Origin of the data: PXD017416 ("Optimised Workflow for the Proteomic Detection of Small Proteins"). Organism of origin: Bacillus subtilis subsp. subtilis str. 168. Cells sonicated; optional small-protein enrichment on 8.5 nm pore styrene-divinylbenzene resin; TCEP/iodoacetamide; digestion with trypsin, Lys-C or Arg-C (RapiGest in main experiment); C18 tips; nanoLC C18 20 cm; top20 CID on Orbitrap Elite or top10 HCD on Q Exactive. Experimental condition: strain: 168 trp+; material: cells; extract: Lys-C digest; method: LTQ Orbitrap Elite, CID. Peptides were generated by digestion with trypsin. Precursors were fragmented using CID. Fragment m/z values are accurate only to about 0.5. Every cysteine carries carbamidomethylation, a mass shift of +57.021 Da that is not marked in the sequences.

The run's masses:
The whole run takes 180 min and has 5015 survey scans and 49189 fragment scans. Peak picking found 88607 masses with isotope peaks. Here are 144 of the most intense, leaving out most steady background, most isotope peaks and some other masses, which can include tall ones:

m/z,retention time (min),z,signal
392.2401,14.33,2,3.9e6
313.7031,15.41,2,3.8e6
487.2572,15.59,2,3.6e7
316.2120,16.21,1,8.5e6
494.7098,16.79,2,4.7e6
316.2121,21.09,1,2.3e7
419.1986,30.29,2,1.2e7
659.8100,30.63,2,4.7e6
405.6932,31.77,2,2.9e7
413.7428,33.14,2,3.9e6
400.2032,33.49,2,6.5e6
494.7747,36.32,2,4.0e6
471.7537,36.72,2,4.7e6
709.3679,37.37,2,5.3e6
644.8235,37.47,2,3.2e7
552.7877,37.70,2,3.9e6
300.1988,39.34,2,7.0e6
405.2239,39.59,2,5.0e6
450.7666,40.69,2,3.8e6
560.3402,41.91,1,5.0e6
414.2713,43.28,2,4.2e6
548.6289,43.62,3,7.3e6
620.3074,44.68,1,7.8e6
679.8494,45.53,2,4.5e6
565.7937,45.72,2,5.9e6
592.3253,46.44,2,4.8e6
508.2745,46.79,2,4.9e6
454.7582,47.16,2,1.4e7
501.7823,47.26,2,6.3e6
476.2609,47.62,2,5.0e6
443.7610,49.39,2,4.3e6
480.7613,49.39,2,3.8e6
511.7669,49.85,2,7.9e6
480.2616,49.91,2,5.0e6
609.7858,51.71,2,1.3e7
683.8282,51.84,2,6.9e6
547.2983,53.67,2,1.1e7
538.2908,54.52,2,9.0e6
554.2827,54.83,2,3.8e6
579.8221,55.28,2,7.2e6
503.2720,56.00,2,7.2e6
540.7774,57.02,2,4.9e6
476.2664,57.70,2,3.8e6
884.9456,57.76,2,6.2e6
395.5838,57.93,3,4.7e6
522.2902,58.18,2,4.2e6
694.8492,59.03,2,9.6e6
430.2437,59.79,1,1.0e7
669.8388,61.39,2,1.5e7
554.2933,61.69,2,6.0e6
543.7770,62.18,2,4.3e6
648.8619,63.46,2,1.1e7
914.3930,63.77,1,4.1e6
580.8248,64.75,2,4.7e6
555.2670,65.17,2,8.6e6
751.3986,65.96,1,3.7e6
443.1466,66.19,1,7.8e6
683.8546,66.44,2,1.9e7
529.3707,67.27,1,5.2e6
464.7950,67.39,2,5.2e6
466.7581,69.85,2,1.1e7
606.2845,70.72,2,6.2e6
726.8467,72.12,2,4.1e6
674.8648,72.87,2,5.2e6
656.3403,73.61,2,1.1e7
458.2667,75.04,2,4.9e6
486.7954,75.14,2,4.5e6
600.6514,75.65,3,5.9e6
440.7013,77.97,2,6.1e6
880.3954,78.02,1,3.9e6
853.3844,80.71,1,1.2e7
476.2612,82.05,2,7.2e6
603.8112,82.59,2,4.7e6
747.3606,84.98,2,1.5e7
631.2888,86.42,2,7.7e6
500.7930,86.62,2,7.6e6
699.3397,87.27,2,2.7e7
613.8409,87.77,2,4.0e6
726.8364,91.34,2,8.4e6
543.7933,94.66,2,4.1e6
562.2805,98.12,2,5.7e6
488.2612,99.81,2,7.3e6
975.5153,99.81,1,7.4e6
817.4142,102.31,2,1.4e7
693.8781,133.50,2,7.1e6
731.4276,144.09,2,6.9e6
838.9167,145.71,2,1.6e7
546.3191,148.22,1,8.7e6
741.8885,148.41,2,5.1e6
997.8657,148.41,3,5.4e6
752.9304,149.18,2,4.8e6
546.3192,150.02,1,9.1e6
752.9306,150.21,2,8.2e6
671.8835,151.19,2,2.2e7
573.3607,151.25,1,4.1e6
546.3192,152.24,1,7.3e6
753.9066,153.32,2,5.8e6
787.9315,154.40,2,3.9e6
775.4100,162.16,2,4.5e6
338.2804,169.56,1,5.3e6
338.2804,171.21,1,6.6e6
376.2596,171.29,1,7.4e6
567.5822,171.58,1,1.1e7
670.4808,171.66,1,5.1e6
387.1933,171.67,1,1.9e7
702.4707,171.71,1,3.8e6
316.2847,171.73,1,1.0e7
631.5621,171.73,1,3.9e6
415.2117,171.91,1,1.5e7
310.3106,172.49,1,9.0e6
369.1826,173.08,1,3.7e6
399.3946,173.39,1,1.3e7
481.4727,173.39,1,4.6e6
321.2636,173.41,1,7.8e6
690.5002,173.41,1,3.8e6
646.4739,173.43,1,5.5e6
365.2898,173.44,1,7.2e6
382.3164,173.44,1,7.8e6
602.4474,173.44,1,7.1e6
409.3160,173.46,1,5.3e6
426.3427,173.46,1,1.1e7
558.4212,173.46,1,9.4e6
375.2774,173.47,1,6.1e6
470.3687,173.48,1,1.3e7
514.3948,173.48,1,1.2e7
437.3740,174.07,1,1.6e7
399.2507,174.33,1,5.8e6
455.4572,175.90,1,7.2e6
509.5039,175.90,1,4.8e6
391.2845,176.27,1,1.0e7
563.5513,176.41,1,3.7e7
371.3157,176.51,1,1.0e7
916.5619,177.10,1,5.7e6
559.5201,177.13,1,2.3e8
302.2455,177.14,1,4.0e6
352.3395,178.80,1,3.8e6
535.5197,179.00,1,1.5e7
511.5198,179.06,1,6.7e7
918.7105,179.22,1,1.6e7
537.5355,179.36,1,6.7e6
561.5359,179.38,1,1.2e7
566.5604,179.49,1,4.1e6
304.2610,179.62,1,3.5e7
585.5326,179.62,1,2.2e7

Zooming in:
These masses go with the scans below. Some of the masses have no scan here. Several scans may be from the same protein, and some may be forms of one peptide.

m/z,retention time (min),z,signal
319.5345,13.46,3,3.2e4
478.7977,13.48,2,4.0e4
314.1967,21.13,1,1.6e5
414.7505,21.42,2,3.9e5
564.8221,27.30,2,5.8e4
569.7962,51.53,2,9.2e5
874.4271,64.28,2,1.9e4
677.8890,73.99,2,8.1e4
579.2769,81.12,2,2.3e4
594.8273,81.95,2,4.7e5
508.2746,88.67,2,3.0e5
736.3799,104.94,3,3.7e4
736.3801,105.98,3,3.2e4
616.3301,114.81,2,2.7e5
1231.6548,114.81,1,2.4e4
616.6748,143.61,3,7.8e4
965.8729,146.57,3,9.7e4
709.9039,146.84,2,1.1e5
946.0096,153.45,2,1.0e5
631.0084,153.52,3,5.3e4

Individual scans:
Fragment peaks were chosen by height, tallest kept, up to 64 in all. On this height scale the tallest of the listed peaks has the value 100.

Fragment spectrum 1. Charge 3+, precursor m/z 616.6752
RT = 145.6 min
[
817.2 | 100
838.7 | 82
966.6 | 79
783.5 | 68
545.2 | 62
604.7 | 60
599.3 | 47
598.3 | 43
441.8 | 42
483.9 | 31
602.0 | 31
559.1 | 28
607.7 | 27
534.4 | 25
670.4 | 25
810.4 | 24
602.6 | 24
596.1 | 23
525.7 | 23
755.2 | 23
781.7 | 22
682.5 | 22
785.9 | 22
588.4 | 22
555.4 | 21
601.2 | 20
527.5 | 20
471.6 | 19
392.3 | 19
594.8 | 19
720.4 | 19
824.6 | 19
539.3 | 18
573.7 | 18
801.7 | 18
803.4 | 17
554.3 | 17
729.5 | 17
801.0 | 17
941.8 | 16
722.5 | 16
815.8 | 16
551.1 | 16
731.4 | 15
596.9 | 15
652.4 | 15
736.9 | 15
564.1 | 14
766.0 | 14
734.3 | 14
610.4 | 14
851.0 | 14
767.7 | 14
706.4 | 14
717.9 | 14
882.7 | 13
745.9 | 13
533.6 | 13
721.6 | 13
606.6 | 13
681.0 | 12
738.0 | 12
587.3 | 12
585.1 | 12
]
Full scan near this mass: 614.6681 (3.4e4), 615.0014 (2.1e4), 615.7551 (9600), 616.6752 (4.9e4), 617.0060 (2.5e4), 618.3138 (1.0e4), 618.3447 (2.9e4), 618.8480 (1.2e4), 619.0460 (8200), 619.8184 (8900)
Potential peptides:
1. QQVVSQLVQGVQYLMK, 0.90
Source protein: Dihydrolipoyl dehydrogenase (acoL, O34324)
Fragment ions:
838.7	y7
966.6	y8
783.5	b7
441.8	b8 2+
483.9	y8 2+
534.4	b10 2+
670.4	b6
781.7	y6
682.5	y5
554.3	y4
729.5	b13 2+
652.4	b6-H2O
882.7	b8
533.6	y9 2+

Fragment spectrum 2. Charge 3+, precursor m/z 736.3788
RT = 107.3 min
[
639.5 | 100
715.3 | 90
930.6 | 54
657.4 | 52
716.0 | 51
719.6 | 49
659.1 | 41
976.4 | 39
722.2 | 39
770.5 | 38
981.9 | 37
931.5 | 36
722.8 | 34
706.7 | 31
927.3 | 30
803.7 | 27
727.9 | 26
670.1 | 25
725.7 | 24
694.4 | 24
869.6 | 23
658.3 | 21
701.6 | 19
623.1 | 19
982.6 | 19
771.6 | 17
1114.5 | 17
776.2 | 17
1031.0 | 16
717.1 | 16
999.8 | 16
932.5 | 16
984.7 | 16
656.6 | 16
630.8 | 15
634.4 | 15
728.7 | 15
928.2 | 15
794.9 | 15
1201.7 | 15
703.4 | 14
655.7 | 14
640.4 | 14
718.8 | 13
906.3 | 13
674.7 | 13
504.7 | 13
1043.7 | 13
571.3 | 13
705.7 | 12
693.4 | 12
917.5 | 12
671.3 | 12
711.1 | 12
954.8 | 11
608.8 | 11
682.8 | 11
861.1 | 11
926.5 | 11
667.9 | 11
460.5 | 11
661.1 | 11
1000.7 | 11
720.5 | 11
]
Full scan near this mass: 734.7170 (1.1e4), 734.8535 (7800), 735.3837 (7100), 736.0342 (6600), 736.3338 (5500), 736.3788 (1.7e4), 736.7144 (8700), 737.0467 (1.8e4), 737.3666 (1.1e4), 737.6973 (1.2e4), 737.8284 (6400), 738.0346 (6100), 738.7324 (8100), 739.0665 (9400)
Potential peptides:
1. [+43.0058]-GGVVMDGRDIGTHVLPNAEVK, 0.65
Source protein: Cytidylate kinase (cmk, P38493), if the peptide is right
Fragment ions:
639.5	y12 2+
930.6	b9
657.4	y6
719.6	b14 2+
976.4	y18 2+
770.5	y7
981.9	b19 2+
931.5	b9 isotope
803.7	y15 2+
670.1	b13 2+
869.6	y8
658.3	y6 isotope
771.6	y7 isotope
776.2	b15 2+
1031.0	b20 2+
861.1	y16 2+
926.5	y17 2+

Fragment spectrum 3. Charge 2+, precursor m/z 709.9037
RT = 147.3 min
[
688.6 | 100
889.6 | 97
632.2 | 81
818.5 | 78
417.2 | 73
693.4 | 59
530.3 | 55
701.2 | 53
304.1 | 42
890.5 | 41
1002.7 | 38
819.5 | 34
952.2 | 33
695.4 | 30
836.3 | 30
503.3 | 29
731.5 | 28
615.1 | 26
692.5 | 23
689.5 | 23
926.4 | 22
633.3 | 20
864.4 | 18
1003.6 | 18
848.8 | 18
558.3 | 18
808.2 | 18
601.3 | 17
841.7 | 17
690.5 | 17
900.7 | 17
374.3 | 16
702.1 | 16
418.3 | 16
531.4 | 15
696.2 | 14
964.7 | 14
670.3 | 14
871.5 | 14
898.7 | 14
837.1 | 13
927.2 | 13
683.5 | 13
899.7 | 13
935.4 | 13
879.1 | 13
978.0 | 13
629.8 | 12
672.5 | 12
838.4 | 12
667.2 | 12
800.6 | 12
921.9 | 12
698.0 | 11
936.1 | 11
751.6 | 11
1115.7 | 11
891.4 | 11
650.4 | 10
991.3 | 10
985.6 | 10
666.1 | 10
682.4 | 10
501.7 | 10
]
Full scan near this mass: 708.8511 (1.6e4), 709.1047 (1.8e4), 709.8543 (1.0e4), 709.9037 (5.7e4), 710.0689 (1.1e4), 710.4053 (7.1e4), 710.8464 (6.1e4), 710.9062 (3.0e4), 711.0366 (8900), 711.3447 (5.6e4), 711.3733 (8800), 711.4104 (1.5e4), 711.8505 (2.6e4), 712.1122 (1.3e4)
Potential peptides:
1. [+43.0058]-IFLLASVEERAK, 0.85
Source protein: Cytidylate kinase (cmk, P38493)
Fragment ions:
688.6	b6
889.6	y8
632.2	y11 2+ or y5
818.5	y7
417.2	b3
530.3	b4
701.2	prec-H2O 2+
304.1	b2
890.5	y8 isotope
1002.7	y9
819.5	y7 isotope
503.3	y4
731.5	y6
689.5	b6 isotope
1003.6	y9 isotope
558.3	y10 2+
374.3	y3
418.3	b3 isotope
531.4	b4 isotope
871.5	y8-H2O
1115.7	y10
985.6	y9-NH3

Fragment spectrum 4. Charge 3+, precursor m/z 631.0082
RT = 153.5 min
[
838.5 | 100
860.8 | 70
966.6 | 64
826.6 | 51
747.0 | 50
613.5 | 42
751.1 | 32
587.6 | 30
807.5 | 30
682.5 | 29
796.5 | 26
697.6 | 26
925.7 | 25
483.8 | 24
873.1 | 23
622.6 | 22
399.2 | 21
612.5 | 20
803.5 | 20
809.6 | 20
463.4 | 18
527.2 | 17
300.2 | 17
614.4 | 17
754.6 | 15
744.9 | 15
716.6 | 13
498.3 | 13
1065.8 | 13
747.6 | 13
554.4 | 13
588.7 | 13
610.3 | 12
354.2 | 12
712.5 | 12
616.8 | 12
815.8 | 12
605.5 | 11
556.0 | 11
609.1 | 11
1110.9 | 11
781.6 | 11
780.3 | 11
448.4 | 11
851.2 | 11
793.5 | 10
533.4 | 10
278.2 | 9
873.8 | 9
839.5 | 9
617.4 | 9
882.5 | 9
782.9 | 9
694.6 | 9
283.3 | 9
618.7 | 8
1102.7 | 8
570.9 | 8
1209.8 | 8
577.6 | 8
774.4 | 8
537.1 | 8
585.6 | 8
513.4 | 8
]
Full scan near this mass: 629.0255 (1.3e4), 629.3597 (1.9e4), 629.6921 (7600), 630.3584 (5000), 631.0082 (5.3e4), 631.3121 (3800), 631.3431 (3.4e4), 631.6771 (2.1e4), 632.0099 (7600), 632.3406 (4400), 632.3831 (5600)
Against scan 1, this peptide measures about 43.00 Da heavier. The peaks in common include scan 1's y4, y5, y6, y7, y8, y8 2+ and y9 2+. Shifted by that mass, divided by the ion's charge: scan 1's b7 to 826.6, b8 to 925.7, b8 2+ to 463.4, b10 2+ to 556.0, b13 2+ to 751.1.
Potential peptides:
1. [+43.0058]-QQVVSQLVQGVQYLMK, 0.85
Source protein: Dihydrolipoyl dehydrogenase (acoL, O34324)
Fragment ions:
838.5	y7
860.8	y15 2+
966.6	y8
826.6	b7
747.0	y13 2+
751.1	b13 2+
807.5	b14 2+
682.5	y5
796.5	y14 2+
697.6	y12 2+
925.7	b8
483.8	y8 2+
873.1	b15 2+
399.2	b3
463.4	b8 2+
300.2	b2
498.3	b4
1065.8	y9
554.4	y4
605.5	b11 2+
556.0	b10 2+
781.6	y6
533.4	y9 2+
278.2	y2
839.5	y7 isotope
1209.8	b11
537.1	y4-NH3
585.6	b5

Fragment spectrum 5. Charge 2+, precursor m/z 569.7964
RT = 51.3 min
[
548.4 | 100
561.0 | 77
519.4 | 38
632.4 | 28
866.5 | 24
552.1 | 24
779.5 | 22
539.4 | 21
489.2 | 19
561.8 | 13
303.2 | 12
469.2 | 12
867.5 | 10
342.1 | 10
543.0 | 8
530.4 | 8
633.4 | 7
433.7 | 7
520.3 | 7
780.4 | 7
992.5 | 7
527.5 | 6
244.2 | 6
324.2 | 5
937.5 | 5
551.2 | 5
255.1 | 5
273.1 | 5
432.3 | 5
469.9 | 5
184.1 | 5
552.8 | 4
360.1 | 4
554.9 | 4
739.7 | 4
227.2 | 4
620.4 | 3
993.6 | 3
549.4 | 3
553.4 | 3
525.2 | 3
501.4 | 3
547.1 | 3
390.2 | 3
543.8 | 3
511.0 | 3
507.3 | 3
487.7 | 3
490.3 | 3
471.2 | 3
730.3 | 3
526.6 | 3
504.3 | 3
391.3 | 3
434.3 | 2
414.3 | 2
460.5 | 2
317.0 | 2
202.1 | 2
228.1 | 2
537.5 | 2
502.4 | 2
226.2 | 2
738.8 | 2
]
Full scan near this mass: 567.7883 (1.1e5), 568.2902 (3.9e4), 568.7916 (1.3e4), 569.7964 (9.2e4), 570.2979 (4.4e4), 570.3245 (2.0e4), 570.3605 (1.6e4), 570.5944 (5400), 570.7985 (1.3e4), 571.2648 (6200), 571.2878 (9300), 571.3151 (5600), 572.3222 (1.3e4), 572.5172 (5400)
Potential peptides:
1. [+43.0058]-GTASFLSERK, 0.85
Source protein: Dihydrolipoyl dehydrogenase (acoL, O34324)
Fragment ions:
561.0	prec-H2O 2+
519.4	y4
632.4	y5
866.5	y7
779.5	y6
489.2	b5-H2O
303.2	y2
469.2	y8 2+
867.5	y7 isotope
342.1	b4-H2O
633.4	y5 isotope
520.3	y4 isotope
780.4	y6 isotope
992.5	b9
937.5	y8
255.1	b3-H2O
273.1	b3
432.3	y3
184.1	b2-H2O
360.1	b4
620.4	b6
993.6	b9 isotope
501.4	y4-H2O
507.3	b5
490.3	b5-H2O isotope
414.3	y3-H2O
202.1	b2

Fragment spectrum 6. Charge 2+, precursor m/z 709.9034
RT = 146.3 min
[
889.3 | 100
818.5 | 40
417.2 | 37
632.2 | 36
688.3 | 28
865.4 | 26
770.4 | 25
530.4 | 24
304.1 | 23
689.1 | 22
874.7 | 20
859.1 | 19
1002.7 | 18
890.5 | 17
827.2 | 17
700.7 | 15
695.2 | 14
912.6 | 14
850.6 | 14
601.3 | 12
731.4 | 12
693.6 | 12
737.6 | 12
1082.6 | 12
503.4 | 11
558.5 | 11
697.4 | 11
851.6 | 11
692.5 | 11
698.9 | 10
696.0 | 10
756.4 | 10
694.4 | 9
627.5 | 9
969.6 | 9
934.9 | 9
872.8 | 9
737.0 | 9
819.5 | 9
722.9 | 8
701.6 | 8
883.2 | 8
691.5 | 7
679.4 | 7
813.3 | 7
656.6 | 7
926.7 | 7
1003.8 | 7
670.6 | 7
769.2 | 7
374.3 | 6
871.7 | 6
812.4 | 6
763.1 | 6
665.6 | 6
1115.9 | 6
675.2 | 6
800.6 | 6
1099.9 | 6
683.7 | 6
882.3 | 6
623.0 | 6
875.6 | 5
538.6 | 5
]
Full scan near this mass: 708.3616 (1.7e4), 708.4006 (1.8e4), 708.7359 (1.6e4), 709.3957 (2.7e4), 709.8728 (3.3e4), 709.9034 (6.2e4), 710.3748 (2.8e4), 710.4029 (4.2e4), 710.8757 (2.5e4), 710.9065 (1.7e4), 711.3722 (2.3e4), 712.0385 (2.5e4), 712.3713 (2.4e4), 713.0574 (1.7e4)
Same precursor as scan 3. Shared peaks include scan 3's b6, y3, y4, y6, y7, y8, y9 and y10 2+.
Potential peptides:
1. [+43.0058]-IFLLASVEERAK, 0.85
Source protein: Cytidylate kinase (cmk, P38493)
Fragment ions:
889.3	y8
818.5	y7
417.2	b3
632.2	y5
688.3	b6
530.4	b4
304.1	b2
1002.7	y9
890.5	y8 isotope
700.7	prec-H2O 2+
601.3	b5
731.4	y6
503.4	y4
558.5	y10 2+
819.5	y7 isotope
1003.8	y9 isotope
374.3	y3

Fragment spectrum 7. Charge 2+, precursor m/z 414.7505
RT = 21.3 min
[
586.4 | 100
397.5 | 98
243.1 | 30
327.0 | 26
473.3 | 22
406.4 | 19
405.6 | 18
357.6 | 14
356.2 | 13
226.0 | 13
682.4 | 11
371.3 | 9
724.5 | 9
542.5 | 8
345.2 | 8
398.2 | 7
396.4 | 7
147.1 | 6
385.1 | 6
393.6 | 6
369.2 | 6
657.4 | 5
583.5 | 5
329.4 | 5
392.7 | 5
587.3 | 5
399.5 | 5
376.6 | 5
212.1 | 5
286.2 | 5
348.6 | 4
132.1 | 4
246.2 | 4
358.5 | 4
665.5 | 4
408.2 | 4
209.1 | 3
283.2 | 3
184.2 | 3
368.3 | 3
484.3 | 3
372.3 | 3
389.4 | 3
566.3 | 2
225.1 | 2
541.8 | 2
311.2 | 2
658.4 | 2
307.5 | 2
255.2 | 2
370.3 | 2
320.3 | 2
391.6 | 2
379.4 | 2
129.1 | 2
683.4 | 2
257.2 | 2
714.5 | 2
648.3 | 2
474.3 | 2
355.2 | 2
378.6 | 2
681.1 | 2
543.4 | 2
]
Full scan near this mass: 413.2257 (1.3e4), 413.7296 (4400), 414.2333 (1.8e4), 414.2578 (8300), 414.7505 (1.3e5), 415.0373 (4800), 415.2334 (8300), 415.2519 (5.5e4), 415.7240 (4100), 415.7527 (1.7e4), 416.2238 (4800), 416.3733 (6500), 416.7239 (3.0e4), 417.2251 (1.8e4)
Potential peptides:
1. NQIQVVK, 0.99
Source protein: Dihydrolipoyl dehydrogenase (acoL, O34324)
Fragment ions:
586.4	y5
243.1	b2
473.3	y4
405.6	prec-H2O 2+
357.6	y6 2+
356.2	b3
226.0	b2-NH3
682.4	b6
345.2	y3
147.1	y1
587.3	y5 isotope
246.2	y2
484.3	b4
566.3	b5-NH3
225.1	b2-H2O
683.4	b6 isotope
474.3	y4 isotope

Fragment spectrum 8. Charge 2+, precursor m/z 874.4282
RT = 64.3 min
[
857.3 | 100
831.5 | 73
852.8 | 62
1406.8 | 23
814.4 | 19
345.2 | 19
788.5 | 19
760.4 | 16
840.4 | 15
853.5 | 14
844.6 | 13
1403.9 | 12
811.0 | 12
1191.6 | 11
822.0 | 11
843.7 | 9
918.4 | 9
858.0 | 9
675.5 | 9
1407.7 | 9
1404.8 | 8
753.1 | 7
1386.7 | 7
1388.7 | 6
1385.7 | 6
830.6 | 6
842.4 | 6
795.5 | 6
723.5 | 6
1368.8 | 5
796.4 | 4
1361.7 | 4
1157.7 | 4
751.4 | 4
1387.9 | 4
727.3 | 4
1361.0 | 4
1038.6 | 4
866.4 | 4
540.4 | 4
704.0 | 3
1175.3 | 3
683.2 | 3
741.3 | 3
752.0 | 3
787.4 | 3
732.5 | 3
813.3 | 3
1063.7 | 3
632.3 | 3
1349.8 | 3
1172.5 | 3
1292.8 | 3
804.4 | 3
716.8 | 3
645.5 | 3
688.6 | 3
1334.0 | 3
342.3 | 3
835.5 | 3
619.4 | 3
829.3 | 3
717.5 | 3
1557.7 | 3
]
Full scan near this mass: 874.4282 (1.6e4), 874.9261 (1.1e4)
Potential peptides:
1. [+43.0058]-GKLGGTCLNEGCIPTK, 0.85
Source protein: Dihydrolipoyl dehydrogenase (acoL, O34324)
Fragment ions:
1406.8	y13
345.2	y3
760.4	y14 2+
1403.9	b13
1191.6	y10
918.4	y8
675.5	y6
1407.7	y13 isotope
1404.8	b13 isotope
1386.7	b13-NH3
1388.7	y13-H2O
1385.7	b13-H2O
830.6	b8
1387.9	b13-NH3 isotope
540.4	b6-NH3
704.0	y13 2+
787.4	y7-NH3
1349.8	y12
1292.8	y11
804.4	y7
342.3	b3
717.5	b7

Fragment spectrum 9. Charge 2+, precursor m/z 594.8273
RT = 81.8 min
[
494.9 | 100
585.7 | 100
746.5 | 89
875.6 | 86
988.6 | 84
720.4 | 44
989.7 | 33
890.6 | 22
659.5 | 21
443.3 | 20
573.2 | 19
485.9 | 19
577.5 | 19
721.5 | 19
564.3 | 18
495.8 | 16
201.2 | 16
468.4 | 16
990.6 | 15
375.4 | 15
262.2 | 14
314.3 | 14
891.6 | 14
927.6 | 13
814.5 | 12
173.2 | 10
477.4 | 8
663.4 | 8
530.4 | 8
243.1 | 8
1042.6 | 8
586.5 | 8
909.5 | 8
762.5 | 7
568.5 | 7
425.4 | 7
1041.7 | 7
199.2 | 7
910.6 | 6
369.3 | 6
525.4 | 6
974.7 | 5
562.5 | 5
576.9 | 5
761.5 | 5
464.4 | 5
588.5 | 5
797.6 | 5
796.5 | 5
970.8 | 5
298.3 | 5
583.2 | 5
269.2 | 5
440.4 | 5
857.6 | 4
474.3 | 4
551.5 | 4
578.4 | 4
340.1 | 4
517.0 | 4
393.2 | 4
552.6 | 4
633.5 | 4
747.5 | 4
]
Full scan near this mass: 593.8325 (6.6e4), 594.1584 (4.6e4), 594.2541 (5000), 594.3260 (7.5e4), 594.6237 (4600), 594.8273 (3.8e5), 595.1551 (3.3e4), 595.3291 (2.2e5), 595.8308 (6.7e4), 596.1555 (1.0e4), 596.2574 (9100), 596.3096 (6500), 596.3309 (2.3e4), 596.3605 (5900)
Potential peptides:
1. SLLESANVLDK, 0.99
Source protein: Dihydrolipoyl dehydrogenase (acoL, O34324)
Fragment ions:
494.9	y9 2+
585.7	prec-H2O 2+
746.5	y7
875.6	y8
988.6	y9
989.7	y9 isotope
659.5	y6
443.3	b4
485.9	y9-H2O 2+
201.2	b2
375.4	y3
262.2	y2
314.3	b3
927.6	b9
814.5	b8
173.2	a2
530.4	b5
1042.6	b10
909.5	b9-H2O
425.4	b4-H2O
588.5	y5
797.6	b8-NH3
796.5	b8-H2O
474.3	y4
551.5	y10 2+
747.5	y7 isotope

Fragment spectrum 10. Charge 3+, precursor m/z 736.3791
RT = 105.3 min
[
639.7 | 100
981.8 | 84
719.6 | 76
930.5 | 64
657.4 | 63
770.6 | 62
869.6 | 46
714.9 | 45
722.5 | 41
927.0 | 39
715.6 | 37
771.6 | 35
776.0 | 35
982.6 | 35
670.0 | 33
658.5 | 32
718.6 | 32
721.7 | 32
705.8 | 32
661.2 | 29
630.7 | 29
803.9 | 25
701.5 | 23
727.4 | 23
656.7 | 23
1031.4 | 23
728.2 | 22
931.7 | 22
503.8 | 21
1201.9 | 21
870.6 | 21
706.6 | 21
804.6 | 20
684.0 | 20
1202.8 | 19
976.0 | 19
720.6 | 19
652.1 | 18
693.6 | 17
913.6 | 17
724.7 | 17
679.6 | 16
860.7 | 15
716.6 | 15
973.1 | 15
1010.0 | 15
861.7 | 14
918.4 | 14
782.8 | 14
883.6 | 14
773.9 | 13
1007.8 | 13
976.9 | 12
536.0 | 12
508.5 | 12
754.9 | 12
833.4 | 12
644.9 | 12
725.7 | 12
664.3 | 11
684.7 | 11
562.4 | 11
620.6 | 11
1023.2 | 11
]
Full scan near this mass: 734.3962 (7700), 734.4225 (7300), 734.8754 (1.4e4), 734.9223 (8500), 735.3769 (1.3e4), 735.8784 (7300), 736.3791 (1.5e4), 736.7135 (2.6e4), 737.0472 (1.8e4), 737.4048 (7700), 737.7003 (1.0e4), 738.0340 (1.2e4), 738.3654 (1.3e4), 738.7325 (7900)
Potential peptides:
1. [+43.0058]-GGVVMDGRDIGTHVLPNAEVK, 0.65
Source protein: Cytidylate kinase (cmk, P38493), if the peptide is right
Fragment ions:
639.7	y12 2+
981.8	b19 2+
719.6	b14 2+
930.5	b9
657.4	y6
770.6	y7
869.6	y8
771.6	y7 isotope
776.0	b15 2+
670.0	b13 2+
658.5	y6 isotope
803.9	y15 2+
1031.4	b20 2+
931.7	b9 isotope
870.6	y8 isotope
976.0	y18 2+
913.6	b9-NH3

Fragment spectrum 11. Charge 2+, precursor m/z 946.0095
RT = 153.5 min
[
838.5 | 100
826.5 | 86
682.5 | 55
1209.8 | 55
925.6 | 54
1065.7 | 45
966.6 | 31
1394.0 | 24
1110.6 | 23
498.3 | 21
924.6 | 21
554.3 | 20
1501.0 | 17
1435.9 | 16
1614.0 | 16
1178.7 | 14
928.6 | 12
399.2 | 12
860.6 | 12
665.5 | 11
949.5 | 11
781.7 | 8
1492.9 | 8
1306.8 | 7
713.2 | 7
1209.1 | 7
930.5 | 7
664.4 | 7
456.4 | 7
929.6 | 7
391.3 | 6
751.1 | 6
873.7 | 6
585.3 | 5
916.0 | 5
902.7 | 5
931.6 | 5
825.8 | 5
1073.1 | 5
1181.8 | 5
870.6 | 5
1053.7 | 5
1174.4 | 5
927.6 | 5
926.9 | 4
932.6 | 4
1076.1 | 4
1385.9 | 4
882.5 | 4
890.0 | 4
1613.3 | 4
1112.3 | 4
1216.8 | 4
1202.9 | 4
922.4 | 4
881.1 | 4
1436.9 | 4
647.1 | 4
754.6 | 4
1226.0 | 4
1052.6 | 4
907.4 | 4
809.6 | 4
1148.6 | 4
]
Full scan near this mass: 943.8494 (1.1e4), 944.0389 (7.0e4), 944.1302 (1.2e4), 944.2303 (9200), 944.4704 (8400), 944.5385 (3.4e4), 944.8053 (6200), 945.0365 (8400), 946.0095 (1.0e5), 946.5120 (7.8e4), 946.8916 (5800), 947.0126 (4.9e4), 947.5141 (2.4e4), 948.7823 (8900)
The same neutral mass as scan 4, at another charge and at about the same time. Recurring here: that scan's b11, y4, y5, y6, y7, y8, y9 and y15 2+.
Potential peptides:
1. [+43.0058]-QQVVSQLVQGVQYLMK, 0.90
Source protein: Dihydrolipoyl dehydrogenase (acoL, O34324)
Fragment ions:
838.5	y7
826.5	b7
682.5	y5
1209.8	b11
925.6	b8
1065.7	y9
966.6	y8
1394.0	y12
1110.6	b10
498.3	b4
554.3	y4
1501.0	b13
1614.0	b14
1178.7	y10
399.2	b3
860.6	y15 2+
665.5	y5-NH3
949.5	y8-NH3
781.7	y6
1492.9	y13
1306.8	y11
664.4	y5-H2O
391.3	y3
585.3	b5
1053.7	b9
809.6	b7-NH3

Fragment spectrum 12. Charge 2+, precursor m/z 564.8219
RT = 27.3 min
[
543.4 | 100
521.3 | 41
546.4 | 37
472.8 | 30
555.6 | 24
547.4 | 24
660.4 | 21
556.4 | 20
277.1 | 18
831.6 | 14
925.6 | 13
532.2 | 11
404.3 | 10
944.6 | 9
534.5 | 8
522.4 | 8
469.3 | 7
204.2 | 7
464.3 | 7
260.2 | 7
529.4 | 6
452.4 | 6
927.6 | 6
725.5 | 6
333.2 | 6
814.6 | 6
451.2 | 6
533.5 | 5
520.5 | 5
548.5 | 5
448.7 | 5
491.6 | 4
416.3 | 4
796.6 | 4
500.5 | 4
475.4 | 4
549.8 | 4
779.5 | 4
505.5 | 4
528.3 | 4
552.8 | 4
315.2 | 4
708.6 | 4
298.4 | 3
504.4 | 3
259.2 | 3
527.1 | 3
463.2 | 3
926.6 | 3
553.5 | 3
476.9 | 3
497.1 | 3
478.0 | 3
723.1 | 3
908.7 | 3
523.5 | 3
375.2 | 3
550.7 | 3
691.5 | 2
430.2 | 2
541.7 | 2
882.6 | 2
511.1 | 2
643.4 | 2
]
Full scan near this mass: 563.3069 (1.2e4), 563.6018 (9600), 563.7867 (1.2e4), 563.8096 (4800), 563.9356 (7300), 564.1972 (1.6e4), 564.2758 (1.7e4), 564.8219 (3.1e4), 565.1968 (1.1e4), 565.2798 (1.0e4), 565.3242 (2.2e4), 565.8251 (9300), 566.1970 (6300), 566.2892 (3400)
Potential peptides:
1. ALIK[+43.0058]QQAEGK, 0.90
Source protein: Dihydrolipoyl dehydrogenase (acoL, O34324)
Fragment ions:
472.8	y8 2+
555.6	prec-H2O 2+
660.4	y6
831.6	y7
925.6	b8
532.2	y5
404.3	y4
944.6	y8
204.2	y2
529.4	y9 2+
452.4	b4-NH3
725.5	b6
333.2	y3
416.3	y7 2+
796.6	b7
779.5	b7-NH3
315.2	y3-H2O
298.4	b3
643.4	y6-NH3

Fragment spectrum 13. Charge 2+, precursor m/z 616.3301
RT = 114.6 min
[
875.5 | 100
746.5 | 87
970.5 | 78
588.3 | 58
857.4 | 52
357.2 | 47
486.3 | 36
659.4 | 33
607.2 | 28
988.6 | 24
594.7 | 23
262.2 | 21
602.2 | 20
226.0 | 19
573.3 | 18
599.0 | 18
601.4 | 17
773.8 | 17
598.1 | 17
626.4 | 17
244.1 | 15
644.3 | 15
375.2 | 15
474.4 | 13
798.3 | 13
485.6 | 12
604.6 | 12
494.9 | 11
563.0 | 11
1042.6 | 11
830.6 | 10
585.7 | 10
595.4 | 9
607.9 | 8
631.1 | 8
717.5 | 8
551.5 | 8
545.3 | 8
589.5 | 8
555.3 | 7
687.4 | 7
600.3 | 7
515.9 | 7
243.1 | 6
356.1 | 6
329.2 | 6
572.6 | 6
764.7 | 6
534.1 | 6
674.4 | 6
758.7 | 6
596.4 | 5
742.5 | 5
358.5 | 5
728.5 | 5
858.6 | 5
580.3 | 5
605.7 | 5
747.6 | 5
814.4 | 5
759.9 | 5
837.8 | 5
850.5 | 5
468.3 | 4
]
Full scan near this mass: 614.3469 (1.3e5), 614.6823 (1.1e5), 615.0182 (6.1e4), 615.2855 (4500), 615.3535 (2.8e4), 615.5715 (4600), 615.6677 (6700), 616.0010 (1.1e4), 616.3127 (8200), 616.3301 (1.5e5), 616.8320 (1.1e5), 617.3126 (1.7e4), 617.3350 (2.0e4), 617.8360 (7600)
Against scan 9, the neutral mass is about 43.01 Da heavier. Shared peaks include scan 9's y4, y5, y6, y7, y8, y9, y9 2+ and y10 2+. Moved by the same mass: that scan's b2 to 244.1, b3 to 357.2, b4 to 486.3, b5 to 573.3, b8 to 857.4.
Potential peptides:
1. [+43.0058]-SLLESANVLDK, 0.90
Source protein: Dihydrolipoyl dehydrogenase (acoL, O34324)
Fragment ions:
875.5	y8
746.5	y7
970.5	b9
588.3	y5
857.4	b8
357.2	b3
486.3	b4
659.4	y6
607.2	prec-H2O 2+
988.6	y9
262.2	y2
573.3	b5
626.4	b6-H2O
244.1	b2
644.3	b6
375.2	y3
474.4	y4
494.9	y9 2+
551.5	y10 2+
545.3	a5
589.5	y5 isotope
555.3	b5-H2O
329.2	a3
728.5	y7-H2O
858.6	b8 isotope
747.6	y7 isotope
468.3	b4-H2O

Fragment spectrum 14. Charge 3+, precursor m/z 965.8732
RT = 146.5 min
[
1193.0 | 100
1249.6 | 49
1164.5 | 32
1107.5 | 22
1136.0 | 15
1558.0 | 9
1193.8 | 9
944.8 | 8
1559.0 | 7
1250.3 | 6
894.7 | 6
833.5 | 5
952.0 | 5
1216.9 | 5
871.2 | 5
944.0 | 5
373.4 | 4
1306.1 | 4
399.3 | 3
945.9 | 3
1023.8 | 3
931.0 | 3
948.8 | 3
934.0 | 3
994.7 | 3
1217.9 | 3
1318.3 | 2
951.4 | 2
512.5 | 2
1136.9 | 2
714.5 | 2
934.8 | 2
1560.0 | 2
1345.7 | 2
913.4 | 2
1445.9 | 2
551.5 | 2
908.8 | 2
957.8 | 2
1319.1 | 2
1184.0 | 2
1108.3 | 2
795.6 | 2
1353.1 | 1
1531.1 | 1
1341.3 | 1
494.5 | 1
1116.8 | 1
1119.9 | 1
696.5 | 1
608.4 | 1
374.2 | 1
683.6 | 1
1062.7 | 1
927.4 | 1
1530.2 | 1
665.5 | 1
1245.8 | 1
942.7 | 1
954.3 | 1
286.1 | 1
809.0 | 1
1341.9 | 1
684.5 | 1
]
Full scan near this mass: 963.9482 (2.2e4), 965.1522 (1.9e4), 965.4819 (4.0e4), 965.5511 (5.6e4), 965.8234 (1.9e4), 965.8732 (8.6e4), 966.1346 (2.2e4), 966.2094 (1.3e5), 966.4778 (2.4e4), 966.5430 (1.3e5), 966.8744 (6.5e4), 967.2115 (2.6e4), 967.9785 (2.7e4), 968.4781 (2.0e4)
Potential peptides:
1. TLAIIGGGPAGYAAAVSAAQQGRNVLLIDK, 0.90
Source protein: Dihydrolipoyl dehydrogenase (acoL, O34324)
Fragment ions:
1193.0	y25 2+
1249.6	y26 2+
1164.5	y24 2+
1107.5	y22 2+
1136.0	y23 2+
894.7	y28 3+
1306.1	y27 2+
399.3	b4
994.7	y19 2+
512.5	b5

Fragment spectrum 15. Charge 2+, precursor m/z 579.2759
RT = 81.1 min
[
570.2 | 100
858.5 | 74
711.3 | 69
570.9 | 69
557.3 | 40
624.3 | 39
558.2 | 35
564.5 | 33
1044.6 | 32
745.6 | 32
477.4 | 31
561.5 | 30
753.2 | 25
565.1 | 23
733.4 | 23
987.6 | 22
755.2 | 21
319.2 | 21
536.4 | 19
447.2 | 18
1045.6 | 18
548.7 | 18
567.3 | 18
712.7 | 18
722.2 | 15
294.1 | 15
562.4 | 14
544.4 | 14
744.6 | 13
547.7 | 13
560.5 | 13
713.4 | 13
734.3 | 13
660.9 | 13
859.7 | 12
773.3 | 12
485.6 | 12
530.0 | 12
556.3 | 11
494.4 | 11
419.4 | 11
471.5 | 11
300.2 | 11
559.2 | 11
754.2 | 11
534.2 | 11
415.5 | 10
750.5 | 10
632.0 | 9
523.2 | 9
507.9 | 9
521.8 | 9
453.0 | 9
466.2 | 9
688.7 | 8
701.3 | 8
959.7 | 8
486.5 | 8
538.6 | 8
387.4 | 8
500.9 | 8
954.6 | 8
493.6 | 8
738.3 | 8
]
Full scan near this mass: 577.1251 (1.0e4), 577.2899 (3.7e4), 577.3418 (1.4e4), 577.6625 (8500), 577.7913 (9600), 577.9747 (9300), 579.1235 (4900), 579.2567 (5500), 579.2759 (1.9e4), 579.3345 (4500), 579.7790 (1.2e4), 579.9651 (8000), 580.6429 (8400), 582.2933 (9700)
Potential peptides:
1. IGEFSFSAN[+0.9840]GK, 0.98
Source protein: Dihydrolipoyl dehydrogenase (acoL, O34324)
Fragment ions:
570.2	prec-H2O 2+
858.5	y8
711.3	y7
624.3	y6
1044.6	y10
477.4	y5
987.6	y9
319.2	y3
447.2	b4
1045.6	y10 isotope
859.7	y8 isotope
494.4	y9 2+
419.4	a4
300.2	b3
954.6	b9

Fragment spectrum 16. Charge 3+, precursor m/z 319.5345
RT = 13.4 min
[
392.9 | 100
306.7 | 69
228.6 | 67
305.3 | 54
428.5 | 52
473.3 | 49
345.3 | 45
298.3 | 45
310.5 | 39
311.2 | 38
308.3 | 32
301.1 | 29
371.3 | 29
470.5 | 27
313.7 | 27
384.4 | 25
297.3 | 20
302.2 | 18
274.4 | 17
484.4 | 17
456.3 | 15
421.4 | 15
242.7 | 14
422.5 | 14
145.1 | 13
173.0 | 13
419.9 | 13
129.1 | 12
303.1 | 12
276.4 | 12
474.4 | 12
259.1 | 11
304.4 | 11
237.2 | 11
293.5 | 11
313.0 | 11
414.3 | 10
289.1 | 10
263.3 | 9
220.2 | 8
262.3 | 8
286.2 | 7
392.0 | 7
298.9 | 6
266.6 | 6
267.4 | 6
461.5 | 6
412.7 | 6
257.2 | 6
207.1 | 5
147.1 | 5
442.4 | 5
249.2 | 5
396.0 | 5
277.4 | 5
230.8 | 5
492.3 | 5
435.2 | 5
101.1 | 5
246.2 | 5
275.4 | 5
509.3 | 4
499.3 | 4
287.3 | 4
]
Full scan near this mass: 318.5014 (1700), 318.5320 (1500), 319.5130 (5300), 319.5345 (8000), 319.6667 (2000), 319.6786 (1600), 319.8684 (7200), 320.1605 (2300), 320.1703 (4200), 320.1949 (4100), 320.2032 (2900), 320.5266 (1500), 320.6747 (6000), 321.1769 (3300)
Relative to scan 7, this peptide measures about 128.10 Da heavier. The peaks in common include that scan's y1, y2, y3 and y4. Shifted by that mass: that scan's b2 to 371.3 (b3 here), b3 to 484.4 (b4 here).
Potential peptides:
1. KNQIQVVK, 0.99
Source protein: Dihydrolipoyl dehydrogenase (acoL, O34324)
Fragment ions:
306.7	b5 2+
473.3	y4
345.3	y3
371.3	b3
313.7	prec-H2O 3+
484.4	b4
242.7	b4 2+
474.4	y4 isotope
237.2	y4 2+
147.1	y1
101.1	a1
246.2	y2

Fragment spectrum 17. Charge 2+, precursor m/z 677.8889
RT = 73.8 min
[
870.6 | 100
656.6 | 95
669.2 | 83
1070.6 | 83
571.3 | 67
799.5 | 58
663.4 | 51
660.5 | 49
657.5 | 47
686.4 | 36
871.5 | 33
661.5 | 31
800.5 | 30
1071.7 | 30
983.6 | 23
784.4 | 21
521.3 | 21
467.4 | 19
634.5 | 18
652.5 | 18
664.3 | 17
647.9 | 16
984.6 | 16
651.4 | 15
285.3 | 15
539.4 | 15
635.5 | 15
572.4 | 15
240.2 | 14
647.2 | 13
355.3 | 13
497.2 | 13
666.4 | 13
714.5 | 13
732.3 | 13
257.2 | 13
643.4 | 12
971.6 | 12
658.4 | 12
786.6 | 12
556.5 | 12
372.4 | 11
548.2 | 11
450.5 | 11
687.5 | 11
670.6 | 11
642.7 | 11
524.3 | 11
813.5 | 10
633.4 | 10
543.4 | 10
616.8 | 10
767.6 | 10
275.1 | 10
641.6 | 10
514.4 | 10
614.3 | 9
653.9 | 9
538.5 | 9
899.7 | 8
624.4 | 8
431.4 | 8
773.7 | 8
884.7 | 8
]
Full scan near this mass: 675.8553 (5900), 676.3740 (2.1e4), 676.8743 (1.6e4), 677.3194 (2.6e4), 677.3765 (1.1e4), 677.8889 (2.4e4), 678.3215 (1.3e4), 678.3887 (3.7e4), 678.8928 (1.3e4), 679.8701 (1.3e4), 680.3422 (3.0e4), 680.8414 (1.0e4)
Potential peptides:
1. K[+43.0058]LSIAIDGPAAAGK, 0.55
2. [+43.0058]-KLSIAIDGPAAAGK, 0.30
Source protein: Cytidylate kinase (cmk, P38493)
Fragment ions under the best match:
870.6	y10
669.2	prec-H2O 2+
1070.6	y12
571.3	y7
799.5	y9
686.4	y8
871.5	y10 isotope
800.5	y9 isotope
1071.7	y12 isotope
983.6	y11
467.4	b4-H2O
652.5	b6-NH3
984.6	y11 isotope
651.4	b6-H2O
285.3	b2
539.4	b5-NH3
572.4	y7 isotope
355.3	b3-NH3
257.2	a2 or y3-H2O
556.5	b5
372.4	b3
687.5	y8 isotope
275.1	y3
641.6	a6
514.4	y6

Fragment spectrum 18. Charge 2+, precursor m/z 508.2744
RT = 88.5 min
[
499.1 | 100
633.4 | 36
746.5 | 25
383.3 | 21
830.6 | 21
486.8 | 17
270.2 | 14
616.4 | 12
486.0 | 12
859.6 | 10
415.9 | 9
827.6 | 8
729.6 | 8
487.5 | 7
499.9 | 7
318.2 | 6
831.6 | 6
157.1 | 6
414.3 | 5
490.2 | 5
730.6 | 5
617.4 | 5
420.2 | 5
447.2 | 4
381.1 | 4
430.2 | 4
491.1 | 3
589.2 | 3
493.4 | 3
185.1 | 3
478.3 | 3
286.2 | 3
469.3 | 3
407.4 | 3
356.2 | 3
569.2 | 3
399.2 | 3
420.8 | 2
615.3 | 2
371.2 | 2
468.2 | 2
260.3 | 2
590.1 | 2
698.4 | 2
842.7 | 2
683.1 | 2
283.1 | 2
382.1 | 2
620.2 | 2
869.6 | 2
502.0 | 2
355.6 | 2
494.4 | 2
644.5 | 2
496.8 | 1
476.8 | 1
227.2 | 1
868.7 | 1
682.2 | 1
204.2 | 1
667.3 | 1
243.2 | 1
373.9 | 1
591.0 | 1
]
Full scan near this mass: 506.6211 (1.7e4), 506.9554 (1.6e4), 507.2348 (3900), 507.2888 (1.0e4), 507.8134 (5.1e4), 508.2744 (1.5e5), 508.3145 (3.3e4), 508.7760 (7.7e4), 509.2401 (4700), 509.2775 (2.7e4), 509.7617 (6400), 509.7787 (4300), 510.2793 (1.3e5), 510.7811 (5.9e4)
Potential peptides:
1. [+43.0058]-LLIEGENGK, 0.90
Source protein: Dihydrolipoyl dehydrogenase (acoL, O34324)
Fragment ions:
499.1	prec-H2O 2+
633.4	y6
746.5	y7
383.3	b3
270.2	b2
859.6	y8
318.2	y3
157.1	b1
447.2	y4
615.3	y6-H2O

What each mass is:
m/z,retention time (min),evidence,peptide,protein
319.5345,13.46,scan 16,KNQIQVVK,acoL
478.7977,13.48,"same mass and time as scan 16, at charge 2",KNQIQVVK,acoL
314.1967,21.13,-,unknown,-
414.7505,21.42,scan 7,NQIQVVK,acoL
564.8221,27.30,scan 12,ALIK[+43.0058]QQAEGK,acoL
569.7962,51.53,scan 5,[+43.0058]-GTASFLSERK,acoL
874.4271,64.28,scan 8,[+43.0058]-GKLGGTCLNEGCIPTK,acoL
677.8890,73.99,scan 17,K[+43.0058]LSIAIDGPAAAGK (site uncertain),cmk
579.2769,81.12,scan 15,IGEFSFSAN[+0.9840]GK,acoL
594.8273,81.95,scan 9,SLLESANVLDK,acoL
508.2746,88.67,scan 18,[+43.0058]-LLIEGENGK,acoL
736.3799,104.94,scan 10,[+43.0058]-GGVVMDGRDIGTHVLPNAEVK (uncertain),"cmk, if the peptide is right"
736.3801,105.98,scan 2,[+43.0058]-GGVVMDGRDIGTHVLPNAEVK (uncertain),"cmk, if the peptide is right"
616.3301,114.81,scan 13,[+43.0058]-SLLESANVLDK,acoL
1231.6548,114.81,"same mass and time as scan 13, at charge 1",[+43.0058]-SLLESANVLDK,acoL
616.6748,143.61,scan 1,QQVVSQLVQGVQYLMK,acoL
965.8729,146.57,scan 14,TLAIIGGGPAGYAAAVSAAQQGRNVLLIDK,acoL
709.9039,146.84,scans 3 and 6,[+43.0058]-IFLLASVEERAK,cmk
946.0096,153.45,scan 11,[+43.0058]-QQVVSQLVQGVQYLMK,acoL
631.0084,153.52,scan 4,[+43.0058]-QQVVSQLVQGVQYLMK,acoL

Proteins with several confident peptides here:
- Scans 1, 4, 5, 7, 8, 9, 11, 12, 13, 14, 15, 16 and 18: 10 peptides of Dihydrolipoyl dehydrogenase (acoL, O34324). These scans cover residues 2-58, 86-128 and 368-388 of its 458 residues.
- Scans 3, 6 and 17: 2 peptides of Cytidylate kinase (cmk, P38493). These scans cover residues 4-17 and 144-155 of its 224 residues. Scans 2 and 10 may belong here too.